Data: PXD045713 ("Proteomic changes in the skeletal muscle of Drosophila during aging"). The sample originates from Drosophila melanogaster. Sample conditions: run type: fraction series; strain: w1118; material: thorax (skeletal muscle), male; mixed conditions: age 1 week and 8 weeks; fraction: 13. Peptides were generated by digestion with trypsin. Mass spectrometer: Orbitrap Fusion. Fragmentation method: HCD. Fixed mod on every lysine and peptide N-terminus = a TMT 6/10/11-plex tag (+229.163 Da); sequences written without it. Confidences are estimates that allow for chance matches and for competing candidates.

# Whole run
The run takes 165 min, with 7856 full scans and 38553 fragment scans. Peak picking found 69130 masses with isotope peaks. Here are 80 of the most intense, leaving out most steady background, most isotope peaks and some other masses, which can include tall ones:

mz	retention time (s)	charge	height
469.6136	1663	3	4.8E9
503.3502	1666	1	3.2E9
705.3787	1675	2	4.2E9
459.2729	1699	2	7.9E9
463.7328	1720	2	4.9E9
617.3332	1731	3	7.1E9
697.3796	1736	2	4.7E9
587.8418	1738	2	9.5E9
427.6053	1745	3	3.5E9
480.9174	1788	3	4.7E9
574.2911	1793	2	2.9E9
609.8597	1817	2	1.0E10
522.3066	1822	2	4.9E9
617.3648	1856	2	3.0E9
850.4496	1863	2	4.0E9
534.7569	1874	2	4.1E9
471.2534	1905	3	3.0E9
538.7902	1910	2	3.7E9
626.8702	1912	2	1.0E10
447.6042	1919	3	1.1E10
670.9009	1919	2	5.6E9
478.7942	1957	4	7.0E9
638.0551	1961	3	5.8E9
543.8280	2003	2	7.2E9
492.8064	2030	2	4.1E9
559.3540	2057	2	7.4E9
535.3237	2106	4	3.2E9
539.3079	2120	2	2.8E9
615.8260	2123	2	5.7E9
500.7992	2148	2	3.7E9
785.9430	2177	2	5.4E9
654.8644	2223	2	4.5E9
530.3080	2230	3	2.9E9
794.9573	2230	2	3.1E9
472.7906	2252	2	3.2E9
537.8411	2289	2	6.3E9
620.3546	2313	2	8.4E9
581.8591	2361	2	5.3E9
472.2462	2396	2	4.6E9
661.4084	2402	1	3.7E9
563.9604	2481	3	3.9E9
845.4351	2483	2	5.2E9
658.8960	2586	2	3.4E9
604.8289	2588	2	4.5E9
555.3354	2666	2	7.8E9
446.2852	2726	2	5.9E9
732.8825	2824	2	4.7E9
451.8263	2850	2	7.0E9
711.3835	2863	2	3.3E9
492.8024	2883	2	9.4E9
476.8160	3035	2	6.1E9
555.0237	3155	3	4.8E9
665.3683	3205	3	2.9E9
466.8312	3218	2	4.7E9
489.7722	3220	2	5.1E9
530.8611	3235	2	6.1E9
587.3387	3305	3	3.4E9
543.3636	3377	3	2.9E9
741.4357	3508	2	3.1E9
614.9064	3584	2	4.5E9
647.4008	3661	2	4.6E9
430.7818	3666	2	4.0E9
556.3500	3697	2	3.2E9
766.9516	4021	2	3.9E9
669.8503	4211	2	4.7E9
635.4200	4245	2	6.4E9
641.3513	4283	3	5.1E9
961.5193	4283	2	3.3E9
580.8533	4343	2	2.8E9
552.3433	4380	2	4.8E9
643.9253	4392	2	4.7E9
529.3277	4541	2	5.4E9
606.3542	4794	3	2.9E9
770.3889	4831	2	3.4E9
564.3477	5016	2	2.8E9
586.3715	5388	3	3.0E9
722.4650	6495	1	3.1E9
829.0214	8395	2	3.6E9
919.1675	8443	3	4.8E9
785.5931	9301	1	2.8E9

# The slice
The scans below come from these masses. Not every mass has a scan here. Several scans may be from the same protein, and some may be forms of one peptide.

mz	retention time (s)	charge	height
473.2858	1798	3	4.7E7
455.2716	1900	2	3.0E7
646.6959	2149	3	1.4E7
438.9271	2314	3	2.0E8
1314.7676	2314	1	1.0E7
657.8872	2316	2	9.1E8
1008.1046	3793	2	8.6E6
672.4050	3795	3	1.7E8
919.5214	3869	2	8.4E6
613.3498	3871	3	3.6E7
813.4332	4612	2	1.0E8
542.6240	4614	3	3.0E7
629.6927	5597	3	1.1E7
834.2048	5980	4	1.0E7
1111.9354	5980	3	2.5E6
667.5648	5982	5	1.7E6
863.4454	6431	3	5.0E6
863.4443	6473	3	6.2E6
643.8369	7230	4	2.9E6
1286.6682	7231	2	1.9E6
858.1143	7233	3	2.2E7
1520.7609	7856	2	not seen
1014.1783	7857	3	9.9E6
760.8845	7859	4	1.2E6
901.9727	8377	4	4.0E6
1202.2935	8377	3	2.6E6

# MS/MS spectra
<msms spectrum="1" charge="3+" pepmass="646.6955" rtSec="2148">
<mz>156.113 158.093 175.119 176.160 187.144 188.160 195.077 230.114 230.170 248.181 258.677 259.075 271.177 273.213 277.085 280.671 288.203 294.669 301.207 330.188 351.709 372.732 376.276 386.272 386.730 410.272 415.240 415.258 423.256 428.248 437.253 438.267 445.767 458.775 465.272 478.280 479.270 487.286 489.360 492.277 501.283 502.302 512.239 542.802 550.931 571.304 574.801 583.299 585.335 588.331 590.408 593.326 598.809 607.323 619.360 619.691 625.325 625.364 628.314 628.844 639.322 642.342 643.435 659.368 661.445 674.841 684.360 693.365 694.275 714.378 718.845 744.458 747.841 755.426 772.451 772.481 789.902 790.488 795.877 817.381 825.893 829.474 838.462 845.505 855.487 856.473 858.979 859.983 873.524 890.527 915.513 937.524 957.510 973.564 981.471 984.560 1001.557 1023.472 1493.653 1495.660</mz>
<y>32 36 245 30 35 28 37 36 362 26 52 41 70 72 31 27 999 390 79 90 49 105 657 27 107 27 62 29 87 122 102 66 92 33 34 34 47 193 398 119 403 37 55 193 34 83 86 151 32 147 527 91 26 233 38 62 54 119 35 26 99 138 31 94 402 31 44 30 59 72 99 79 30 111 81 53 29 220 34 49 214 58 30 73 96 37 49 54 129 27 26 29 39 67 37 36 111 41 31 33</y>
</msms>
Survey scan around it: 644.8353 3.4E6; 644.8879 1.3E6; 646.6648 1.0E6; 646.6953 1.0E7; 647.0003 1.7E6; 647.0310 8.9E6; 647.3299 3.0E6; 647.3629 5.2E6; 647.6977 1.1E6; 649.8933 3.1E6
Marked peaks:
mz,ion
376.276,y1
489.360,y2
590.408,y3
661.445,y4
790.488,y5
937.524,y6
386.272,b1
588.331,b3
294.669,b3^2
659.368,b4
330.188,b4^2
772.451,b5
386.730,b5^2
437.253,b6^2
1001.557,b7
501.283,b7^2
574.801,b8^2
639.322,b9^2
674.841,b10^2
643.435,y4-H2O
772.481,y5-H2O
873.524,y6-CH4SO
571.304,b3-NH3
642.342,b4-NH3
755.426,b5-NH3
855.487,b6-H2O
856.473,b6-NH3
428.248,b6-H2O^2
492.277,b7-H2O^2
744.458,a5
973.564,a7
625.364,precursor-CH4SO^3
230.114,int(TQ)
259.075,int(M(ox)E-H2O)
277.085,int(M(ox)E)
230.170,whole tag
First choice: RSDALTQM(ox)EATIK
Confidence: very high

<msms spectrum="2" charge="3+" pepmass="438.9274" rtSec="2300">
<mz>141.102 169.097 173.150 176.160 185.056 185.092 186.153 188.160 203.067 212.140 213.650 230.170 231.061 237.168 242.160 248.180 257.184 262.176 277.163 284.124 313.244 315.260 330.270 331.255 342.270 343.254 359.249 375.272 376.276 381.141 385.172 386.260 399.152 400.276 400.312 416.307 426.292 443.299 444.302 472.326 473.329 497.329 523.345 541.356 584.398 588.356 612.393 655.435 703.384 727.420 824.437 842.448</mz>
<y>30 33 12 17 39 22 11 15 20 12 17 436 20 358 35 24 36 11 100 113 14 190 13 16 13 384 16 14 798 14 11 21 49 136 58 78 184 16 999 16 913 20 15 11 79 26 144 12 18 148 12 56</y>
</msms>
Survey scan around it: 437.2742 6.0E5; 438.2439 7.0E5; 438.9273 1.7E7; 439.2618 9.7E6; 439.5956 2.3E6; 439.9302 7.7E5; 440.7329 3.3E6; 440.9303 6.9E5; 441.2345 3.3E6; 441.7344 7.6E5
Marked peaks:
mz,ion
376.276,y1
473.329,y2
237.168,y2^2
588.356,y3
703.384,y4
343.254,b1
444.302,b2
541.356,b3
612.393,b4
727.420,b5
842.448,b6
359.249,y1-NH3
426.292,b2-H2O
523.345,b3-H2O
824.437,b6-H2O
315.260,a1
416.307,a2
584.398,a4
141.102,int(PA-CO)
169.097,int(PA)
203.067,int(DD-CO)
231.061,int(DD)
284.124,int(PAD)
385.172,int(TPAD)
399.152,int(PADD)
230.170,whole tag
First choice: ITPADDPK
Confidence: very high

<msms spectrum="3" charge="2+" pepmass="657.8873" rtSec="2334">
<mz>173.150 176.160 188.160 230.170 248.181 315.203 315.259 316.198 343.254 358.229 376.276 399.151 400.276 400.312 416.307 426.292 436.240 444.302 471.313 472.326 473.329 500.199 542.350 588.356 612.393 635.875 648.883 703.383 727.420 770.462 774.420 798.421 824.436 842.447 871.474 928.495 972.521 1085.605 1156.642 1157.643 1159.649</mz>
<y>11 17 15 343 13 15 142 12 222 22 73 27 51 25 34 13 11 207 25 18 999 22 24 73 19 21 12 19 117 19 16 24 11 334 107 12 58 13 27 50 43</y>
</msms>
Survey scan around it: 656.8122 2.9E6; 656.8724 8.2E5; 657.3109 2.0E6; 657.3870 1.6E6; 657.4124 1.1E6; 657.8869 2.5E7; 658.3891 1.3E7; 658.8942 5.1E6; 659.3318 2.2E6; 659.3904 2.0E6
The same neutral mass as scan 2, at another charge. Shared peaks include scan 2's b2, b4, b5, b6, y1, y2, y3 and y4.
Marked peaks:
mz,ion
376.276,y1
473.329,y2
588.356,y3
703.383,y4
774.420,y5
871.474,y6
436.240,y6^2
972.521,y7
343.254,b1
444.302,b2
612.393,b4
727.420,b5
842.447,b6
426.292,b2-H2O
824.436,b6-H2O
315.259,a1
416.307,a2
648.883,precursor-H2O^2
399.151,int(PADD)
230.170,whole tag
First choice: ITPADDPK
Confidence: very high

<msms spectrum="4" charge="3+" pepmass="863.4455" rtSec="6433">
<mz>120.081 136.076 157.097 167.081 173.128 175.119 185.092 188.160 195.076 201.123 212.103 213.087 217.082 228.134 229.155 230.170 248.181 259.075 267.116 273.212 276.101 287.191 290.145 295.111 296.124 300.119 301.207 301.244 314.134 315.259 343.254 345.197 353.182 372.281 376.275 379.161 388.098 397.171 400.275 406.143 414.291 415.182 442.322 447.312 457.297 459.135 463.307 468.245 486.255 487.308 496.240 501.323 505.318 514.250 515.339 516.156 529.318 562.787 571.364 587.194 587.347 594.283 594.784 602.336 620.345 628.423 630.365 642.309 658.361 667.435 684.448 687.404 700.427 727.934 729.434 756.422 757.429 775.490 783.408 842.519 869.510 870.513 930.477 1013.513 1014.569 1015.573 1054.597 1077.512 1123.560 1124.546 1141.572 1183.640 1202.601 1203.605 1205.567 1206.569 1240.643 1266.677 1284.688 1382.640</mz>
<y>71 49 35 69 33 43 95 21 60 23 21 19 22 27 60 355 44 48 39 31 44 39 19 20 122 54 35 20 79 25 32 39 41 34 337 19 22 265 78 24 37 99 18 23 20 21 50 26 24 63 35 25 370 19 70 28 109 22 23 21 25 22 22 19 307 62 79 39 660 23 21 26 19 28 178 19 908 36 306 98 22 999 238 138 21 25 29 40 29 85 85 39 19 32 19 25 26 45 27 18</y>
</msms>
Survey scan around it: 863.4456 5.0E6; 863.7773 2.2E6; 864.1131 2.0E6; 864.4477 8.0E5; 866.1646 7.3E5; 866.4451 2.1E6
Marked peaks:
mz,ion
376.275,y1
505.318,y2
620.345,y3
783.408,y4
930.477,y5
1077.512,y6
1205.567,y7
287.191,b1
400.275,b2
529.318,b3
658.361,b4
757.429,b5
870.513,b6
1054.597,b8
1183.640,b9
1284.688,b10
487.308,y2-H2O
602.336,y3-H2O
1013.513,y6-CH4SO
1141.572,y7-CH4SO
594.283,y7-H2O^2
1240.643,y8-CH4SO
1266.677,b10-H2O
372.281,a2
501.323,a3
630.365,a4
729.434,a5
842.519,a6
157.097,int(PS-CO)
167.081,int(PS-H2O)
173.128,int(TV-CO)
185.092,int(PS)
201.123,int(TV)
217.082,int(SE)
228.134,int(VQ)
267.116,int(M(ox)F-CO)
276.101,int(QM(ox))
295.111,int(M(ox)F)
296.124,int(PSE-H2O)
314.134,int(PSE)
415.182,int(PSET)
514.250,int(PSETV)
642.309,int(PSETVQ)
120.081,Imm-F
136.076,Imm-Y
230.170,whole tag
594.784,y7-H2O^2 isotope
1206.569,y7 isotope
First choice: GIEEVIPSETVQM(ox)FYDEK
Confidence: very high

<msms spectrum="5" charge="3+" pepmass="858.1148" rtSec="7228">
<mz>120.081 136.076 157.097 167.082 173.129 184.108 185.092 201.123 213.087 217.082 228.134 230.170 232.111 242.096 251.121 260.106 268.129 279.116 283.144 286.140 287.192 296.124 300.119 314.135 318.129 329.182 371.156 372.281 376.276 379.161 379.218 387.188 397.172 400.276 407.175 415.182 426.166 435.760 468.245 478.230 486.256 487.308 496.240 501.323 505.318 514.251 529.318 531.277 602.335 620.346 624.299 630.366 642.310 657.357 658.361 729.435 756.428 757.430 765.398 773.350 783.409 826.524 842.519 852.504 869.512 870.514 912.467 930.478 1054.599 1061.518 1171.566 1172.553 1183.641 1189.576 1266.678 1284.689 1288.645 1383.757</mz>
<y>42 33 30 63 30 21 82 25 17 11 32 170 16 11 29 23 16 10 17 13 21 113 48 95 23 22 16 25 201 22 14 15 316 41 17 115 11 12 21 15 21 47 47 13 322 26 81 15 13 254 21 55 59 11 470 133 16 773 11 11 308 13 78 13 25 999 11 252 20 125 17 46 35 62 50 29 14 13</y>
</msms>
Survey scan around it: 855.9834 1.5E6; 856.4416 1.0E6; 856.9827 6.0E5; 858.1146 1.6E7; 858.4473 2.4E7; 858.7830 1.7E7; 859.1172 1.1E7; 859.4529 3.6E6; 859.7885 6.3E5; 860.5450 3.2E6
Against scan 4, this peptide measures about 15.99 Da lighter. Recurring here: scan 4's b8, b9, b10, y1, y2, y3, y4 and y5. Shifted by that mass: scan 4's y6 to 1061.518, y7 to 1189.576.
Marked peaks:
mz,ion
376.276,y1
505.318,y2
620.346,y3
783.409,y4
930.478,y5
1061.518,y6
1189.576,y7
1288.645,y8
287.192,b1
400.276,b2
529.318,b3
658.361,b4
757.430,b5
870.514,b6
1054.599,b8
1183.641,b9
1284.689,b10
1383.757,b11
487.308,y2-H2O
602.335,y3-H2O
765.398,y4-H2O
912.467,y5-H2O
1171.566,y7-H2O
1172.553,y7-NH3
852.504,b6-H2O
1266.678,b10-H2O
372.281,a2
501.323,a3
630.366,a4
729.435,a5
842.519,a6
157.097,int(PS-CO)
167.082,int(PS-H2O)
173.129,int(TV-CO)
185.092,int(PS)
201.123,int(TV)
217.082,int(SE)
228.134,int(VQ)
232.111,int(QM-CO)
251.121,int(MF-CO)
260.106,int(QM)
279.116,int(MF)
296.124,int(PSE-H2O)
300.119,int(SET-H2O)
314.135,int(PSE)
318.129,int(SET)
329.182,int(TVQ)
407.175,int(QMF)
415.182,int(PSET)
426.166,int(FYD)
514.251,int(PSETV)
642.310,int(PSETVQ)
120.081,Imm-F
136.076,Imm-Y
230.170,whole tag
First choice: GIEEVIPSETVQMFYDEK
Confidence: very high

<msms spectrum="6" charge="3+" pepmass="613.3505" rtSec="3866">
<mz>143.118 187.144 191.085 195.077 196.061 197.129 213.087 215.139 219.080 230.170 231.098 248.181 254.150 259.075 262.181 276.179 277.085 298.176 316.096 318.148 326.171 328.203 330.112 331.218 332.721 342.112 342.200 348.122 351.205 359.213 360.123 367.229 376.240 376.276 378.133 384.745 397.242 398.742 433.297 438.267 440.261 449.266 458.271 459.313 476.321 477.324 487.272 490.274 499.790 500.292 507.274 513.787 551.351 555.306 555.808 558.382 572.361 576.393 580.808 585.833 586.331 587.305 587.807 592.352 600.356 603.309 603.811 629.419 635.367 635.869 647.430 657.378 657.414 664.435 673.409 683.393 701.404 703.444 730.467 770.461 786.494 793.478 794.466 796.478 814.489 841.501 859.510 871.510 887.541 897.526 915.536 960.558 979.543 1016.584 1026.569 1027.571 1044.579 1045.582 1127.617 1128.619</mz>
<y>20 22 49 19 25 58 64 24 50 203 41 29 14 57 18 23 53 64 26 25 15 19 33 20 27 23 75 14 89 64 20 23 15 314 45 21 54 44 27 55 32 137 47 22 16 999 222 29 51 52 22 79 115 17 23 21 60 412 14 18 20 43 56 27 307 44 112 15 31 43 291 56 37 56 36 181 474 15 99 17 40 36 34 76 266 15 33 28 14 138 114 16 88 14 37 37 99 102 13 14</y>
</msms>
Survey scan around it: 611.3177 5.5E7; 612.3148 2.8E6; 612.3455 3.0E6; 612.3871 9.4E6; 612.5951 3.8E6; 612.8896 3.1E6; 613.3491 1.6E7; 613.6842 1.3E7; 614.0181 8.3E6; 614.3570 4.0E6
Marked peaks:
mz,ion
376.276,y1
477.324,y2
576.393,y3
647.430,y4
794.466,y5
359.213,b1
487.272,b2
600.356,b3
701.404,b4
814.489,b5
915.536,b6
1044.579,b7
459.313,y2-H2O
558.382,y3-H2O
629.419,y4-H2O
730.467,y5-CH4SO
859.510,y6-CH4SO
960.558,y7-CH4SO
683.393,b4-H2O
796.478,b5-H2O
897.526,b6-H2O
1026.569,b7-H2O
1127.617,b8-CH4SO
331.218,a1
572.361,a3
673.409,a4
786.494,a5
887.541,a6
1016.584,a7
187.144,int(LT-CO)
191.085,int(M(ox)A-CO)
197.129,int(LT-H2O)
213.087,int(TE-H2O)
215.139,int(LT)
219.080,int(M(ox)A)
231.098,int(TE)
259.075,int(EM(ox)-H2O)
277.085,int(EM(ox))
318.148,int(M(ox)AV)
330.112,int(EM(ox)A-H2O)
348.122,int(EM(ox)A)
360.123,int(TEM(ox)-H2O)
378.133,int(TEM(ox))
230.170,whole tag
1027.571,b7-H2O isotope
1045.582,b7 isotope
1128.619,b8-CH4SO isotope
First choice: EQLTLTEM(ox)AVTK
Confidence: very high

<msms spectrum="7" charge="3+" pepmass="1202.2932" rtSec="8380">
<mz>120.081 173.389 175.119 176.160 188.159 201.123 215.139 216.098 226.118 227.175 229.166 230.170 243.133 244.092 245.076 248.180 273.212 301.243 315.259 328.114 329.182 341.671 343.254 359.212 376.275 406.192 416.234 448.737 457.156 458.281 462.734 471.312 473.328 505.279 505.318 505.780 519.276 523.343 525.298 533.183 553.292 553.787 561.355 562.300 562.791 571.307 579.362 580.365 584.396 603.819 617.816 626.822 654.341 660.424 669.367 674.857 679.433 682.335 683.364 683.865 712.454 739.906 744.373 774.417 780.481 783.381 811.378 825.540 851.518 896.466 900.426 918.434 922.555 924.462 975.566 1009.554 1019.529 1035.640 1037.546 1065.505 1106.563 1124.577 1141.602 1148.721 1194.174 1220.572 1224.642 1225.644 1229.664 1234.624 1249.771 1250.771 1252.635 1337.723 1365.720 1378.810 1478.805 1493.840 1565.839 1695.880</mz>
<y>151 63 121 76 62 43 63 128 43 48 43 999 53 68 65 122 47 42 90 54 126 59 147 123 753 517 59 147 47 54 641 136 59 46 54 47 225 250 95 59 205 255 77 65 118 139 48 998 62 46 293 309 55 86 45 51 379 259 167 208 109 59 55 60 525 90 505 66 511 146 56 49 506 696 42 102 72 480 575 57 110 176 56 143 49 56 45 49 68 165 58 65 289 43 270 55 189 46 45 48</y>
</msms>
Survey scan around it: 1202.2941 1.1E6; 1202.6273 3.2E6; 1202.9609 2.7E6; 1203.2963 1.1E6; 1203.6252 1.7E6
Marked peaks:
mz,ion
376.275,y1
523.343,y2
580.365,y3
679.433,y4
780.481,y5
851.518,y6
922.555,y7
1035.640,y8
1148.721,y9
1249.771,y10
1378.810,y11
1493.840,y12
359.212,b1
416.234,b2
553.292,b3
682.335,b4
341.671,b4^2
811.378,b5
406.192,b5^2
924.462,b6
462.734,b6^2
1037.546,b7
519.276,b7^2
1124.577,b8
562.791,b8^2
1252.635,b9
626.822,b9^2
1365.720,b10
683.364,b10^2
1478.805,b11
739.906,b11^2
1565.839,b12
1019.529,b7-H2O
1106.563,b8-H2O
553.787,b8-H2O^2
1234.624,b9-H2O
617.816,b9-H2O^2
674.857,b10-NH3^2
774.417,b12-H2O^2
1220.572,b20-NH3^2
525.298,a3
654.341,a4
783.381,a5
896.466,a6
1009.554,a7
1224.642,a9
1337.723,a10
201.123,int(IS)
215.139,int(TI)
216.098,int(SQ)
227.175,int(LI)
243.133,int(EL)
244.092,int(NE)
245.076,int(ED)
329.182,int(ISQ)
120.081,Imm-F
230.170,whole tag
683.865,b10^2 isotope
1225.644,a9 isotope
1250.771,y10 isotope
First choice: EGHEELISQILSESSNEDETILAATVGFK
Confidence: very high

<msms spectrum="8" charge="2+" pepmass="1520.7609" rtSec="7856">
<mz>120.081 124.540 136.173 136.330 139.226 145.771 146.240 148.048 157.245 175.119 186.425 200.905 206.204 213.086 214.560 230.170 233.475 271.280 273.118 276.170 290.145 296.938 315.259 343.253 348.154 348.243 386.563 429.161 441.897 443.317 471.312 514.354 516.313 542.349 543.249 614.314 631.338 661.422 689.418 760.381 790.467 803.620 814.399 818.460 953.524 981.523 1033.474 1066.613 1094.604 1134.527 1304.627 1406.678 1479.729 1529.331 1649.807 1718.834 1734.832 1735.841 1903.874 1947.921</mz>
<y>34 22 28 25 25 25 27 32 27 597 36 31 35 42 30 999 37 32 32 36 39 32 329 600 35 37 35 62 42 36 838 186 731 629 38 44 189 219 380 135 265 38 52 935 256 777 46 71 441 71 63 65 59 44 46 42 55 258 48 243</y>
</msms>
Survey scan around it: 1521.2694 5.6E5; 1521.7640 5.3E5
Marked peaks:
mz,ion
175.119,y1
290.145,y2
516.313,y4
631.338,y5
760.381,y6
1033.474,y9
1134.527,y10
1304.627,y12
1734.832,y16
343.253,b1
471.312,b2
542.349,b3
689.418,b4
818.460,b5
981.523,b6
1094.604,b7
273.118,y2-NH3
614.314,y5-NH3
315.259,a1
443.317,a2
514.354,a3
661.422,a4
790.467,a5
953.524,a6
1066.613,a7
213.086,int(PD)
348.154,int(AFE)
429.161,int(PDSE)
120.081,Imm-F
230.170,whole tag
First choice: IQAFEYIPDSEITGLTGSEEDLLDR
Confidence: very high

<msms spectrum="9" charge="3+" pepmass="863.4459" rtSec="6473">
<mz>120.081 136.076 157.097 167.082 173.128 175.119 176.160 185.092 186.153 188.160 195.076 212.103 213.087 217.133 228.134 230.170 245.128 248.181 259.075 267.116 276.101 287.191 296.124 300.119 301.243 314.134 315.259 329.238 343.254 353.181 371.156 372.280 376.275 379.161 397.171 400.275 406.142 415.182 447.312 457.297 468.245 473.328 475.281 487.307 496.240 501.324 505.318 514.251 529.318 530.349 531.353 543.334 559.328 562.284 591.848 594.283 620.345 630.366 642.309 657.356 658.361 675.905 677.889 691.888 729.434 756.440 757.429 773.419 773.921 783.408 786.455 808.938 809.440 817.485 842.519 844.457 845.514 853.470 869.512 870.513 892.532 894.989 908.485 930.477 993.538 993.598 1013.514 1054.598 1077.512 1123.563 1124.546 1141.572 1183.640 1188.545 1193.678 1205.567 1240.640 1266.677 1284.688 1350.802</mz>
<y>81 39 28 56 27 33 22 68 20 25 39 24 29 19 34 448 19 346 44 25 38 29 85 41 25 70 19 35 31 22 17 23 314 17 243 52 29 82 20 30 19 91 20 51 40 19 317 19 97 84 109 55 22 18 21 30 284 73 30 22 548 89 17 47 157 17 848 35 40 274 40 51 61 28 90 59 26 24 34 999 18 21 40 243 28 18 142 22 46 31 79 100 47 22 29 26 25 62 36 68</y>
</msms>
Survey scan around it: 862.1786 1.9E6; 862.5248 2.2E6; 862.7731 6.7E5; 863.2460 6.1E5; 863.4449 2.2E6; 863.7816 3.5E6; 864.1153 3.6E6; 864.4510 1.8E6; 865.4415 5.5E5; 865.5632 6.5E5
Same precursor as scan 4. Recurring here: that scan's b10, y1, y2, y3, y4, y5, y6 and y7.
Marked peaks:
mz,ion
376.275,y1
505.318,y2
620.345,y3
783.408,y4
930.477,y5
1077.512,y6
1205.567,y7
287.191,b1
400.275,b2
529.318,b3
658.361,b4
757.429,b5
870.513,b6
1054.598,b8
1183.640,b9
1284.688,b10
487.307,y2-H2O
1013.514,y6-CH4SO
1141.572,y7-CH4SO
1188.545,y7-NH3
594.283,y7-H2O^2
1240.640,y8-CH4SO
1266.677,b10-H2O
372.280,a2
501.324,a3
630.366,a4
729.434,a5
842.519,a6
157.097,int(PS-CO)
167.082,int(PS-H2O)
185.092,int(PS)
228.134,int(VQ)
276.101,int(QM(ox))
296.124,int(PSE-H2O)
314.134,int(PSE)
415.182,int(PSET)
514.251,int(PSETV)
642.309,int(PSETVQ)
120.081,Imm-F
136.076,Imm-Y
230.170,whole tag
First choice: GIEEVIPSETVQM(ox)FYDEK
Confidence: very high

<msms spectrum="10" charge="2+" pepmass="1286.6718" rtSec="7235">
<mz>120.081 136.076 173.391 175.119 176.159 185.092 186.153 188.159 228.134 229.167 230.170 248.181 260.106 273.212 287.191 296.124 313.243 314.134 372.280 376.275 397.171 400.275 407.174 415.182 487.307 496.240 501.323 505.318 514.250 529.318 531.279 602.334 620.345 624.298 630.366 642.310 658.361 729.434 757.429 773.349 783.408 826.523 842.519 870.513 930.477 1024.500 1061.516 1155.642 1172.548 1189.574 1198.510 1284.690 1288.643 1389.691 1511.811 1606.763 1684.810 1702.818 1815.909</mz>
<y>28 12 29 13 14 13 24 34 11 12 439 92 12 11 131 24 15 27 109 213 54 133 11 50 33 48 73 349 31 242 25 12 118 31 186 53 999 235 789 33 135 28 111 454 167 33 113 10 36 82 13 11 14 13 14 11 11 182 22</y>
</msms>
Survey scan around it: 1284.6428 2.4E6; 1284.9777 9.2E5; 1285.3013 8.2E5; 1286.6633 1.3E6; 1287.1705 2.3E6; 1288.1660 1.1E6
The same neutral mass as scan 5, at another charge and at about the same time. Recurring here: scan 5's y1, y2, y3, y4, y5, y6, y7 and y8.
Marked peaks:
mz,ion
376.275,y1
505.318,y2
620.345,y3
783.408,y4
930.477,y5
1061.516,y6
1189.574,y7
1288.643,y8
1389.691,y9
1702.818,y12
1815.909,y13
287.191,b1
400.275,b2
529.318,b3
658.361,b4
757.429,b5
870.513,b6
1284.690,b10
1511.811,b12
487.307,y2-H2O
602.334,y3-H2O
1172.548,y7-NH3
1684.810,y12-H2O
372.280,a2
501.323,a3
630.366,a4
729.434,a5
842.519,a6
185.092,int(PS)
228.134,int(VQ)
260.106,int(QM)
296.124,int(PSE-H2O)
314.134,int(PSE)
407.174,int(QMF)
415.182,int(PSET)
514.250,int(PSETV)
642.310,int(PSETVQ)
120.081,Imm-F
136.076,Imm-Y
230.170,whole tag
First choice: GIEEVIPSETVQMFYDEK
Confidence: very high

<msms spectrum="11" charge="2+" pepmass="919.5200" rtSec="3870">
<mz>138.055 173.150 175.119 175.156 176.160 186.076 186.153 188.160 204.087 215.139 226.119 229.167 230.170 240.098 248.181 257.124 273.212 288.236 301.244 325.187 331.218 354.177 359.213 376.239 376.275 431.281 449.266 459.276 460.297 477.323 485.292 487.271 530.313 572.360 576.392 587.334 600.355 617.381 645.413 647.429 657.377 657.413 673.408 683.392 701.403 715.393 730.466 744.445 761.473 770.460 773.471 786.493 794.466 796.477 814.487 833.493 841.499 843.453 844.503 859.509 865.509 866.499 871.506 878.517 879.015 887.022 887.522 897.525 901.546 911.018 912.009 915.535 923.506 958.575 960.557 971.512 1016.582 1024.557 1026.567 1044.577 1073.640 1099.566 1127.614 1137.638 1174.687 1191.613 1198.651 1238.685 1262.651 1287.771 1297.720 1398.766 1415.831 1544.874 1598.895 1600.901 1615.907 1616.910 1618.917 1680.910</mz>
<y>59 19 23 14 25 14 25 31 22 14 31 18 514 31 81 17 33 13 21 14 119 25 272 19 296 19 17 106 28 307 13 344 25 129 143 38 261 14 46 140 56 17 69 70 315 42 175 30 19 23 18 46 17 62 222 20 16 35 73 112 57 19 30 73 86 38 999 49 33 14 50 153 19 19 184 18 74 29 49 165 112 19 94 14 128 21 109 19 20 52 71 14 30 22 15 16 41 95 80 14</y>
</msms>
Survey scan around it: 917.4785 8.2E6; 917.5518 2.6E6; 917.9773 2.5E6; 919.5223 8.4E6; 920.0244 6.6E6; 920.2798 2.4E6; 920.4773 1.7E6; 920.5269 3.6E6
The same neutral mass as scan 6, in a different charge state and at about the same time. The peaks in common include scan 6's b5, b6, b7, y1, y2, y3, y4 and y5.
Marked peaks:
mz,ion
376.275,y1
477.323,y2
576.392,y3
647.429,y4
794.466,y5
923.506,y6
1024.557,y7
1137.638,y8
1238.685,y9
359.213,b1
487.271,b2
600.355,b3
701.403,b4
814.487,b5
915.535,b6
1044.577,b7
1191.613,b8
1262.651,b9
460.297,y2-NH3
730.466,y5-CH4SO
859.509,y6-CH4SO
960.557,y7-CH4SO
1073.640,y8-CH4SO
1174.687,y9-CH4SO
1287.771,y10-CH4SO
1415.831,y11-CH4SO
683.392,b4-H2O
796.477,b5-H2O
897.525,b6-H2O
1026.567,b7-H2O
1127.614,b8-CH4SO
1198.651,b9-CH4SO
1297.720,b10-CH4SO
1398.766,b11-CH4SO
331.218,a1
459.276,a2
572.360,a3
673.408,a4
786.493,a5
1016.582,a7
887.522,precursor-CH4SO^2
215.139,int(LT)
230.170,whole tag
First choice: EQLTLTEM(ox)AVTK
Confidence: very high

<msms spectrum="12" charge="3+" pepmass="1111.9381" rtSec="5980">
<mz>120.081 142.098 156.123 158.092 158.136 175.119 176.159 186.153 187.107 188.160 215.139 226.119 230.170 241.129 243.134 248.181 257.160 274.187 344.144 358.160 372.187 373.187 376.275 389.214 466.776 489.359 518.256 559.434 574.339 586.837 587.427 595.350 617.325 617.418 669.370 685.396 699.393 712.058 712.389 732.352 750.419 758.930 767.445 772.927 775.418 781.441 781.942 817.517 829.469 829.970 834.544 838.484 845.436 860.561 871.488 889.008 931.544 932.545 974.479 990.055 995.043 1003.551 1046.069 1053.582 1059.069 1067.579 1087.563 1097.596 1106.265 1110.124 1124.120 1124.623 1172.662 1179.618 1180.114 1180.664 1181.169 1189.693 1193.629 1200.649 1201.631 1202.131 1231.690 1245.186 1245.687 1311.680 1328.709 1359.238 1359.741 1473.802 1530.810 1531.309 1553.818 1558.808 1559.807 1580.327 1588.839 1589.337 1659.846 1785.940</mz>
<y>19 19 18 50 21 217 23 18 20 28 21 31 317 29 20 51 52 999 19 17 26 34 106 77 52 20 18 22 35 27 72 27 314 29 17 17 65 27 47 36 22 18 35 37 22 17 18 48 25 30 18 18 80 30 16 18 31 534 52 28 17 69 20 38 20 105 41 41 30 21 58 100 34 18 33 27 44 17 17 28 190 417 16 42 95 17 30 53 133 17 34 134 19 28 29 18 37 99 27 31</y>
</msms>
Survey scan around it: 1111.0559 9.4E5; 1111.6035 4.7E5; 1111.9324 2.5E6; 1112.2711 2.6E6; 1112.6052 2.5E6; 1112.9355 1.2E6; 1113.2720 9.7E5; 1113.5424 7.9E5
Marked peaks:
mz,ion
175.119,y1
274.187,y2
389.214,y3
518.256,y4
617.325,y5
732.352,y6
845.436,y7
974.479,y8
1087.563,y9
1200.649,y10
1328.709,y11
1558.808,y13
1659.846,y14
1201.631,y20^2
587.427,b1
817.517,b3
932.545,b4
466.776,b4^2
1189.693,b6
595.350,b6^2
781.441,b9^2
1003.551,b13^2
1067.579,b14^2
1124.120,b15^2
1180.664,b16^2
1245.186,b17^2
1359.238,b19^2
1530.810,b22^2
158.092,y1-NH3
257.160,y2-NH3
372.187,y3-NH3
1311.680,y11-NH3
1172.662,b6-NH3
586.837,b6-NH3^2
699.393,b8-NH3^2
772.927,b9-NH3^2
829.469,b10-NH3^2
995.043,b13-NH3^2
1059.069,b14-NH3^2
559.434,a1
1106.265,precursor-NH3^3
215.139,int(IT)
226.119,int(PQ)
243.134,int(IE)
344.144,int(DVE)
358.160,int(ELD)
373.187,int(PQF)
120.081,Imm-F
230.170,whole tag
781.942,b9^2 isotope
829.970,b10-NH3^2 isotope
1124.623,b15^2 isotope
1181.169,b16^2 isotope
1202.131,y20^2 isotope
1245.687,b17^2 isotope
1359.741,b19^2 isotope
1559.807,y13 isotope
First choice: KTEDTRPQFITTEQLIELDVEDVR
Confidence: very high

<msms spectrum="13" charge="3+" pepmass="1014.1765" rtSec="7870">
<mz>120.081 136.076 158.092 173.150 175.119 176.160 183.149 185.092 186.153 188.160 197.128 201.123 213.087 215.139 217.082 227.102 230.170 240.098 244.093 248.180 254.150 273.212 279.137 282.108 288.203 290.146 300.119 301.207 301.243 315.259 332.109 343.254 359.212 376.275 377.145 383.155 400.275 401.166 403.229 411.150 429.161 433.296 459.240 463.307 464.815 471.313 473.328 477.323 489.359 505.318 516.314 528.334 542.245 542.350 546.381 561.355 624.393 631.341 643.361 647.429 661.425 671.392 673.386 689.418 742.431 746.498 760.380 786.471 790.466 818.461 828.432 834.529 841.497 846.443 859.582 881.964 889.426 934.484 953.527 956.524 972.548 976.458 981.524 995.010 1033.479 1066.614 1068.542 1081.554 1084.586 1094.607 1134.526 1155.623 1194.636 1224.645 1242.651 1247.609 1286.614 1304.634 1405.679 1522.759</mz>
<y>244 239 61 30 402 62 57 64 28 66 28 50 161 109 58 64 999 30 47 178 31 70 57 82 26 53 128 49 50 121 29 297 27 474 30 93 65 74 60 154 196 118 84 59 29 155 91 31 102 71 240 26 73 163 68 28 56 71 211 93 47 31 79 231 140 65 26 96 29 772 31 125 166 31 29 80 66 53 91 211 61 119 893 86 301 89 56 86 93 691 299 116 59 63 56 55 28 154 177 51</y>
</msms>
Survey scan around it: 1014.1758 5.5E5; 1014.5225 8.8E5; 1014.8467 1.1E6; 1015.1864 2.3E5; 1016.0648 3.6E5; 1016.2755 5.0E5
The same neutral mass as scan 8, in a different charge state and at about the same time. The peaks in common include that scan's y1, y2, y4, y5, y6, y9, y10 and y12.
Marked peaks:
mz,ion
175.119,y1
290.146,y2
403.229,y3
516.314,y4
631.341,y5
760.380,y6
889.426,y7
976.458,y8
1033.479,y9
1134.526,y10
1247.609,y11
1304.634,y12
1405.679,y13
343.254,b1
471.313,b2
542.350,b3
689.418,b4
818.461,b5
981.524,b6
1094.607,b7
1522.759,b11
158.092,y1-NH3
1286.614,y12-H2O
315.259,a1
661.425,a4
790.466,a5
953.527,a6
1066.614,a7
185.092,int(PD-CO)
197.128,int(IT-H2O)
213.087,int(PD)
215.139,int(IT)
217.082,int(SE)
282.108,int(PDS-H2O)
300.119,int(PDS)
332.109,int(DSE)
429.161,int(PDSE)
542.245,int(PDSEI)
120.081,Imm-F
136.076,Imm-Y
230.170,whole tag
First choice: IQAFEYIPDSEITGLTGSEEDLLDR
Confidence: very high

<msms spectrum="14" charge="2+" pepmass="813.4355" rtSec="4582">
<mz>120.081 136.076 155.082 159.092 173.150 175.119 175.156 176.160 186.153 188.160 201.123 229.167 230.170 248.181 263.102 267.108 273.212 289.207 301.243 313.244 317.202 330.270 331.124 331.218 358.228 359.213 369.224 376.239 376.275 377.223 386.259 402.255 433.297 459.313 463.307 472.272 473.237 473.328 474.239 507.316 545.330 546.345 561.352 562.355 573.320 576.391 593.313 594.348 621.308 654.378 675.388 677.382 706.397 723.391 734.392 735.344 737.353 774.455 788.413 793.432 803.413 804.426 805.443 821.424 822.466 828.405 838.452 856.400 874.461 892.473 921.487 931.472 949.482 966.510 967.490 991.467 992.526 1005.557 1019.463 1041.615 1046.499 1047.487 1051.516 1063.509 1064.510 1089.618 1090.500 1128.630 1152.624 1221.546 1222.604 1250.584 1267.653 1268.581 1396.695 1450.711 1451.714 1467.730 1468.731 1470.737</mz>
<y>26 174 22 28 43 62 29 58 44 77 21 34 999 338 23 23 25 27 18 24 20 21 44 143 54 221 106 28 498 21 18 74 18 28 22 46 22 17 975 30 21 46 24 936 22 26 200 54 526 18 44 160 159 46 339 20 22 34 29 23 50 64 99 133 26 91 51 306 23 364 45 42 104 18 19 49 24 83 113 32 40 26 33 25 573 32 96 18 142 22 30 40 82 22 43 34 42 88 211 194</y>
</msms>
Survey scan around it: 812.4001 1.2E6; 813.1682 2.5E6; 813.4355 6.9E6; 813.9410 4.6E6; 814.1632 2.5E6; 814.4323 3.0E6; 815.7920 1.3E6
Marked peaks:
mz,ion
376.275,y1
562.355,y2
677.382,y3
805.443,y4
892.473,y5
1005.557,y6
1152.624,y7
1267.653,y8
359.213,b1
474.239,b2
621.308,b3
734.392,b4
821.424,b5
949.482,b6
1064.510,b7
1250.584,b8
545.330,y2-NH3
788.413,y4-NH3
874.461,y5-H2O
803.413,b5-H2O
931.472,b6-H2O
1046.499,b7-H2O
1047.487,b7-NH3
331.218,a1
593.313,a3
706.397,a4
793.432,a5
921.487,a6
804.426,precursor-H2O^2
201.123,int(IS)
263.102,int(DF)
331.124,int(SQD)
120.081,Imm-F
159.092,Imm-W
230.170,whole tag
First choice: EDFISQDWK
Confidence: very high

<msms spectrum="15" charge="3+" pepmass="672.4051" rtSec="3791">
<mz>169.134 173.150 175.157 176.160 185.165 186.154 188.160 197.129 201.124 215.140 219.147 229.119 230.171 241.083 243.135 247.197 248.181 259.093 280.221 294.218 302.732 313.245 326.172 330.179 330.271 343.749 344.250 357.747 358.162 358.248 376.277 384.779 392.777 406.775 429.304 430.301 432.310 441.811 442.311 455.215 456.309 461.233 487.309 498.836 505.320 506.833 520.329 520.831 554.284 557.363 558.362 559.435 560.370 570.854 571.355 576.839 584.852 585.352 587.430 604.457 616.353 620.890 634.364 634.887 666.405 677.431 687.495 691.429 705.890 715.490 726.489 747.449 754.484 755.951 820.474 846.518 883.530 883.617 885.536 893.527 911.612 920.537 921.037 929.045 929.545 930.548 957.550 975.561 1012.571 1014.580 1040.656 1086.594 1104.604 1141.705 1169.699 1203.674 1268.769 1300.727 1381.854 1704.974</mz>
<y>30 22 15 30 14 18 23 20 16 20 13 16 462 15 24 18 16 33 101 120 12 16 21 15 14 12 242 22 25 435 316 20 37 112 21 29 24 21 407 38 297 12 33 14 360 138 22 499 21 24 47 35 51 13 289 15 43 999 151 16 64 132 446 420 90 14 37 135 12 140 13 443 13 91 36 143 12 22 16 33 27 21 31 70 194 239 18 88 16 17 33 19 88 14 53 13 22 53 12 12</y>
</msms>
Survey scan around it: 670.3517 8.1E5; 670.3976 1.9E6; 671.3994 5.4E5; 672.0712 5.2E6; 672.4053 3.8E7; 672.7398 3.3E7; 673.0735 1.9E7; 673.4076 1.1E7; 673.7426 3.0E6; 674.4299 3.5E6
Marked peaks:
mz,ion
376.277,y1
505.320,y2
634.364,y3
747.449,y4
846.518,y5
975.561,y6
1104.604,y7
1203.674,y8
1300.727,y9
587.430,b1
294.218,b1^2
715.490,b2
358.248,b2^2
406.775,b3^2
911.612,b4
456.309,b4^2
1040.656,b5
520.831,b5^2
1169.699,b6
585.352,b6^2
1268.769,b7
634.887,b7^2
1381.854,b8
691.429,b8^2
755.951,b9^2
820.474,b10^2
487.309,y2-H2O
616.353,y3-H2O
957.550,y6-H2O
1086.594,y7-H2O
705.890,y10-H2O^2
576.839,b6-NH3^2
559.435,a1
687.495,a2
883.617,a4
1141.705,a6
666.405,precursor-H2O^3
169.134,int(PV-CO)
197.129,int(PV)
201.124,int(VE-CO)
215.140,int(LE-CO)
229.119,int(VE)
241.083,int(EE-H2O)
243.135,int(LE)
259.093,int(EE)
326.172,int(PVE)
358.162,int(VEE)
455.215,int(PVEE)
554.284,int(PVEEV)
230.171,whole tag
First choice: KQPVEEVLEEK
Confidence: very high

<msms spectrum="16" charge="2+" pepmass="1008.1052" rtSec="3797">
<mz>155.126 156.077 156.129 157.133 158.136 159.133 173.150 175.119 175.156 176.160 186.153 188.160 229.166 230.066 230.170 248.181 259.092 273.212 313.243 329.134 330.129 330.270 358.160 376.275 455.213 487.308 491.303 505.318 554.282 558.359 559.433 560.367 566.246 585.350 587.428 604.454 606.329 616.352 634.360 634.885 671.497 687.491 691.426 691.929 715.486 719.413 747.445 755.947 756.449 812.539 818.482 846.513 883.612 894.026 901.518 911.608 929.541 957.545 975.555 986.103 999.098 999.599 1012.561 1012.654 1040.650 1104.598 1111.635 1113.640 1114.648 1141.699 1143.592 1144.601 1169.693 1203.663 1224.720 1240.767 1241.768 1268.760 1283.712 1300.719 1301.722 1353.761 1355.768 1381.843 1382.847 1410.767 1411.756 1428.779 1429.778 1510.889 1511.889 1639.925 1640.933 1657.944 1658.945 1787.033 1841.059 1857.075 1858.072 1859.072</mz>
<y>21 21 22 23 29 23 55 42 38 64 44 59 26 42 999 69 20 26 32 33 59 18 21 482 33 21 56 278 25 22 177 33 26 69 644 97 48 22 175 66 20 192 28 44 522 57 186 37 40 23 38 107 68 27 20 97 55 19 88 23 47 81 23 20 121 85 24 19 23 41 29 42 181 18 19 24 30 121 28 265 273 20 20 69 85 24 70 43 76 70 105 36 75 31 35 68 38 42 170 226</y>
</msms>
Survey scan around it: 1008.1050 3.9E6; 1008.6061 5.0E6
Same neutral mass as scan 15, in a different charge state and at about the same time. Recurring here: scan 15's y2, y3, y4, y5, y6, y7, y8 and y9.
Marked peaks:
mz,ion
376.275,y1
505.318,y2
634.360,y3
747.445,y4
846.513,y5
975.555,y6
1104.598,y7
1203.663,y8
1300.719,y9
1428.779,y10
587.428,b1
715.486,b2
812.539,b3
911.608,b4
1040.650,b5
1169.693,b6
585.350,b6^2
1268.760,b7
634.885,b7^2
1381.843,b8
691.426,b8^2
1510.889,b9
755.947,b9^2
1639.925,b10
487.308,y2-H2O
616.352,y3-H2O
957.545,y6-H2O
1410.767,y10-H2O
1411.756,y10-NH3
559.433,a1
687.491,a2
883.612,a4
1012.654,a5
1141.699,a6
1240.767,a7
999.098,precursor-H2O^2
259.092,int(EE)
358.160,int(VEE)
455.213,int(PVEE)
554.282,int(PVEEV)
230.170,whole tag
691.929,b8^2 isotope
756.449,b9^2 isotope
999.599,precursor-H2O^2 isotope
1241.768,a7 isotope
1301.722,y9 isotope
1382.847,b8 isotope
1511.889,b9 isotope
First choice: KQPVEEVLEEK
Confidence: very high

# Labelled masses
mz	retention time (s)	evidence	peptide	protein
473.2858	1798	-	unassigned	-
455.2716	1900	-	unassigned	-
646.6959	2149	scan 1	RSDALTQM(ox)EATIK	sls
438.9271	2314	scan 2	ITPADDPK	sls
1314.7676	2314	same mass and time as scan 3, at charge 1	ITPADDPK	sls
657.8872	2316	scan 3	ITPADDPK	sls
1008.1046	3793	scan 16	KQPVEEVLEEK	sls
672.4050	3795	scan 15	KQPVEEVLEEK	sls
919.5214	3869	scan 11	EQLTLTEM(ox)AVTK	sls
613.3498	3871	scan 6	EQLTLTEM(ox)AVTK	sls
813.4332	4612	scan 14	EDFISQDWK	sls
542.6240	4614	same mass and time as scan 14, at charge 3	EDFISQDWK	sls
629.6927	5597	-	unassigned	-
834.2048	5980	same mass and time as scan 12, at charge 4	KTEDTRPQFITTEQLIELDVEDVR	sls
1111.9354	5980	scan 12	KTEDTRPQFITTEQLIELDVEDVR	sls
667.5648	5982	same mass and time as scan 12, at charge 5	KTEDTRPQFITTEQLIELDVEDVR	sls
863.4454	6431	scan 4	GIEEVIPSETVQM(ox)FYDEK	sls
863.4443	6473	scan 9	GIEEVIPSETVQM(ox)FYDEK	sls
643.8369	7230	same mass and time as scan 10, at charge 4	GIEEVIPSETVQMFYDEK	sls
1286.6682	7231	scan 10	GIEEVIPSETVQMFYDEK	sls
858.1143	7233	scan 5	GIEEVIPSETVQMFYDEK	sls
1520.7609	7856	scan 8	IQAFEYIPDSEITGLTGSEEDLLDR	sls
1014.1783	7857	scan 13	IQAFEYIPDSEITGLTGSEEDLLDR	sls
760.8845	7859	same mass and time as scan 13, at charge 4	IQAFEYIPDSEITGLTGSEEDLLDR	sls
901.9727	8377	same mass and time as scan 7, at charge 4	EGHEELISQILSESSNEDETILAATVGFK	sls
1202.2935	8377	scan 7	EGHEELISQILSESSNEDETILAATVGFK	sls

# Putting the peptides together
- Scans 1, 2, 3, 4, 5, 6, 7, 8, 9, 10, 11, 12, 13, 14, 15 and 16: 9 peptides of Titin (sls, Q9I7U4). These scans cover residues 3425-3432, 3920-3932, 3962-3973, 6222-6232, 6427-6450, 6673-6690, 7033-7057, 7508-7536 and 7559-7567 of its 18141 residues.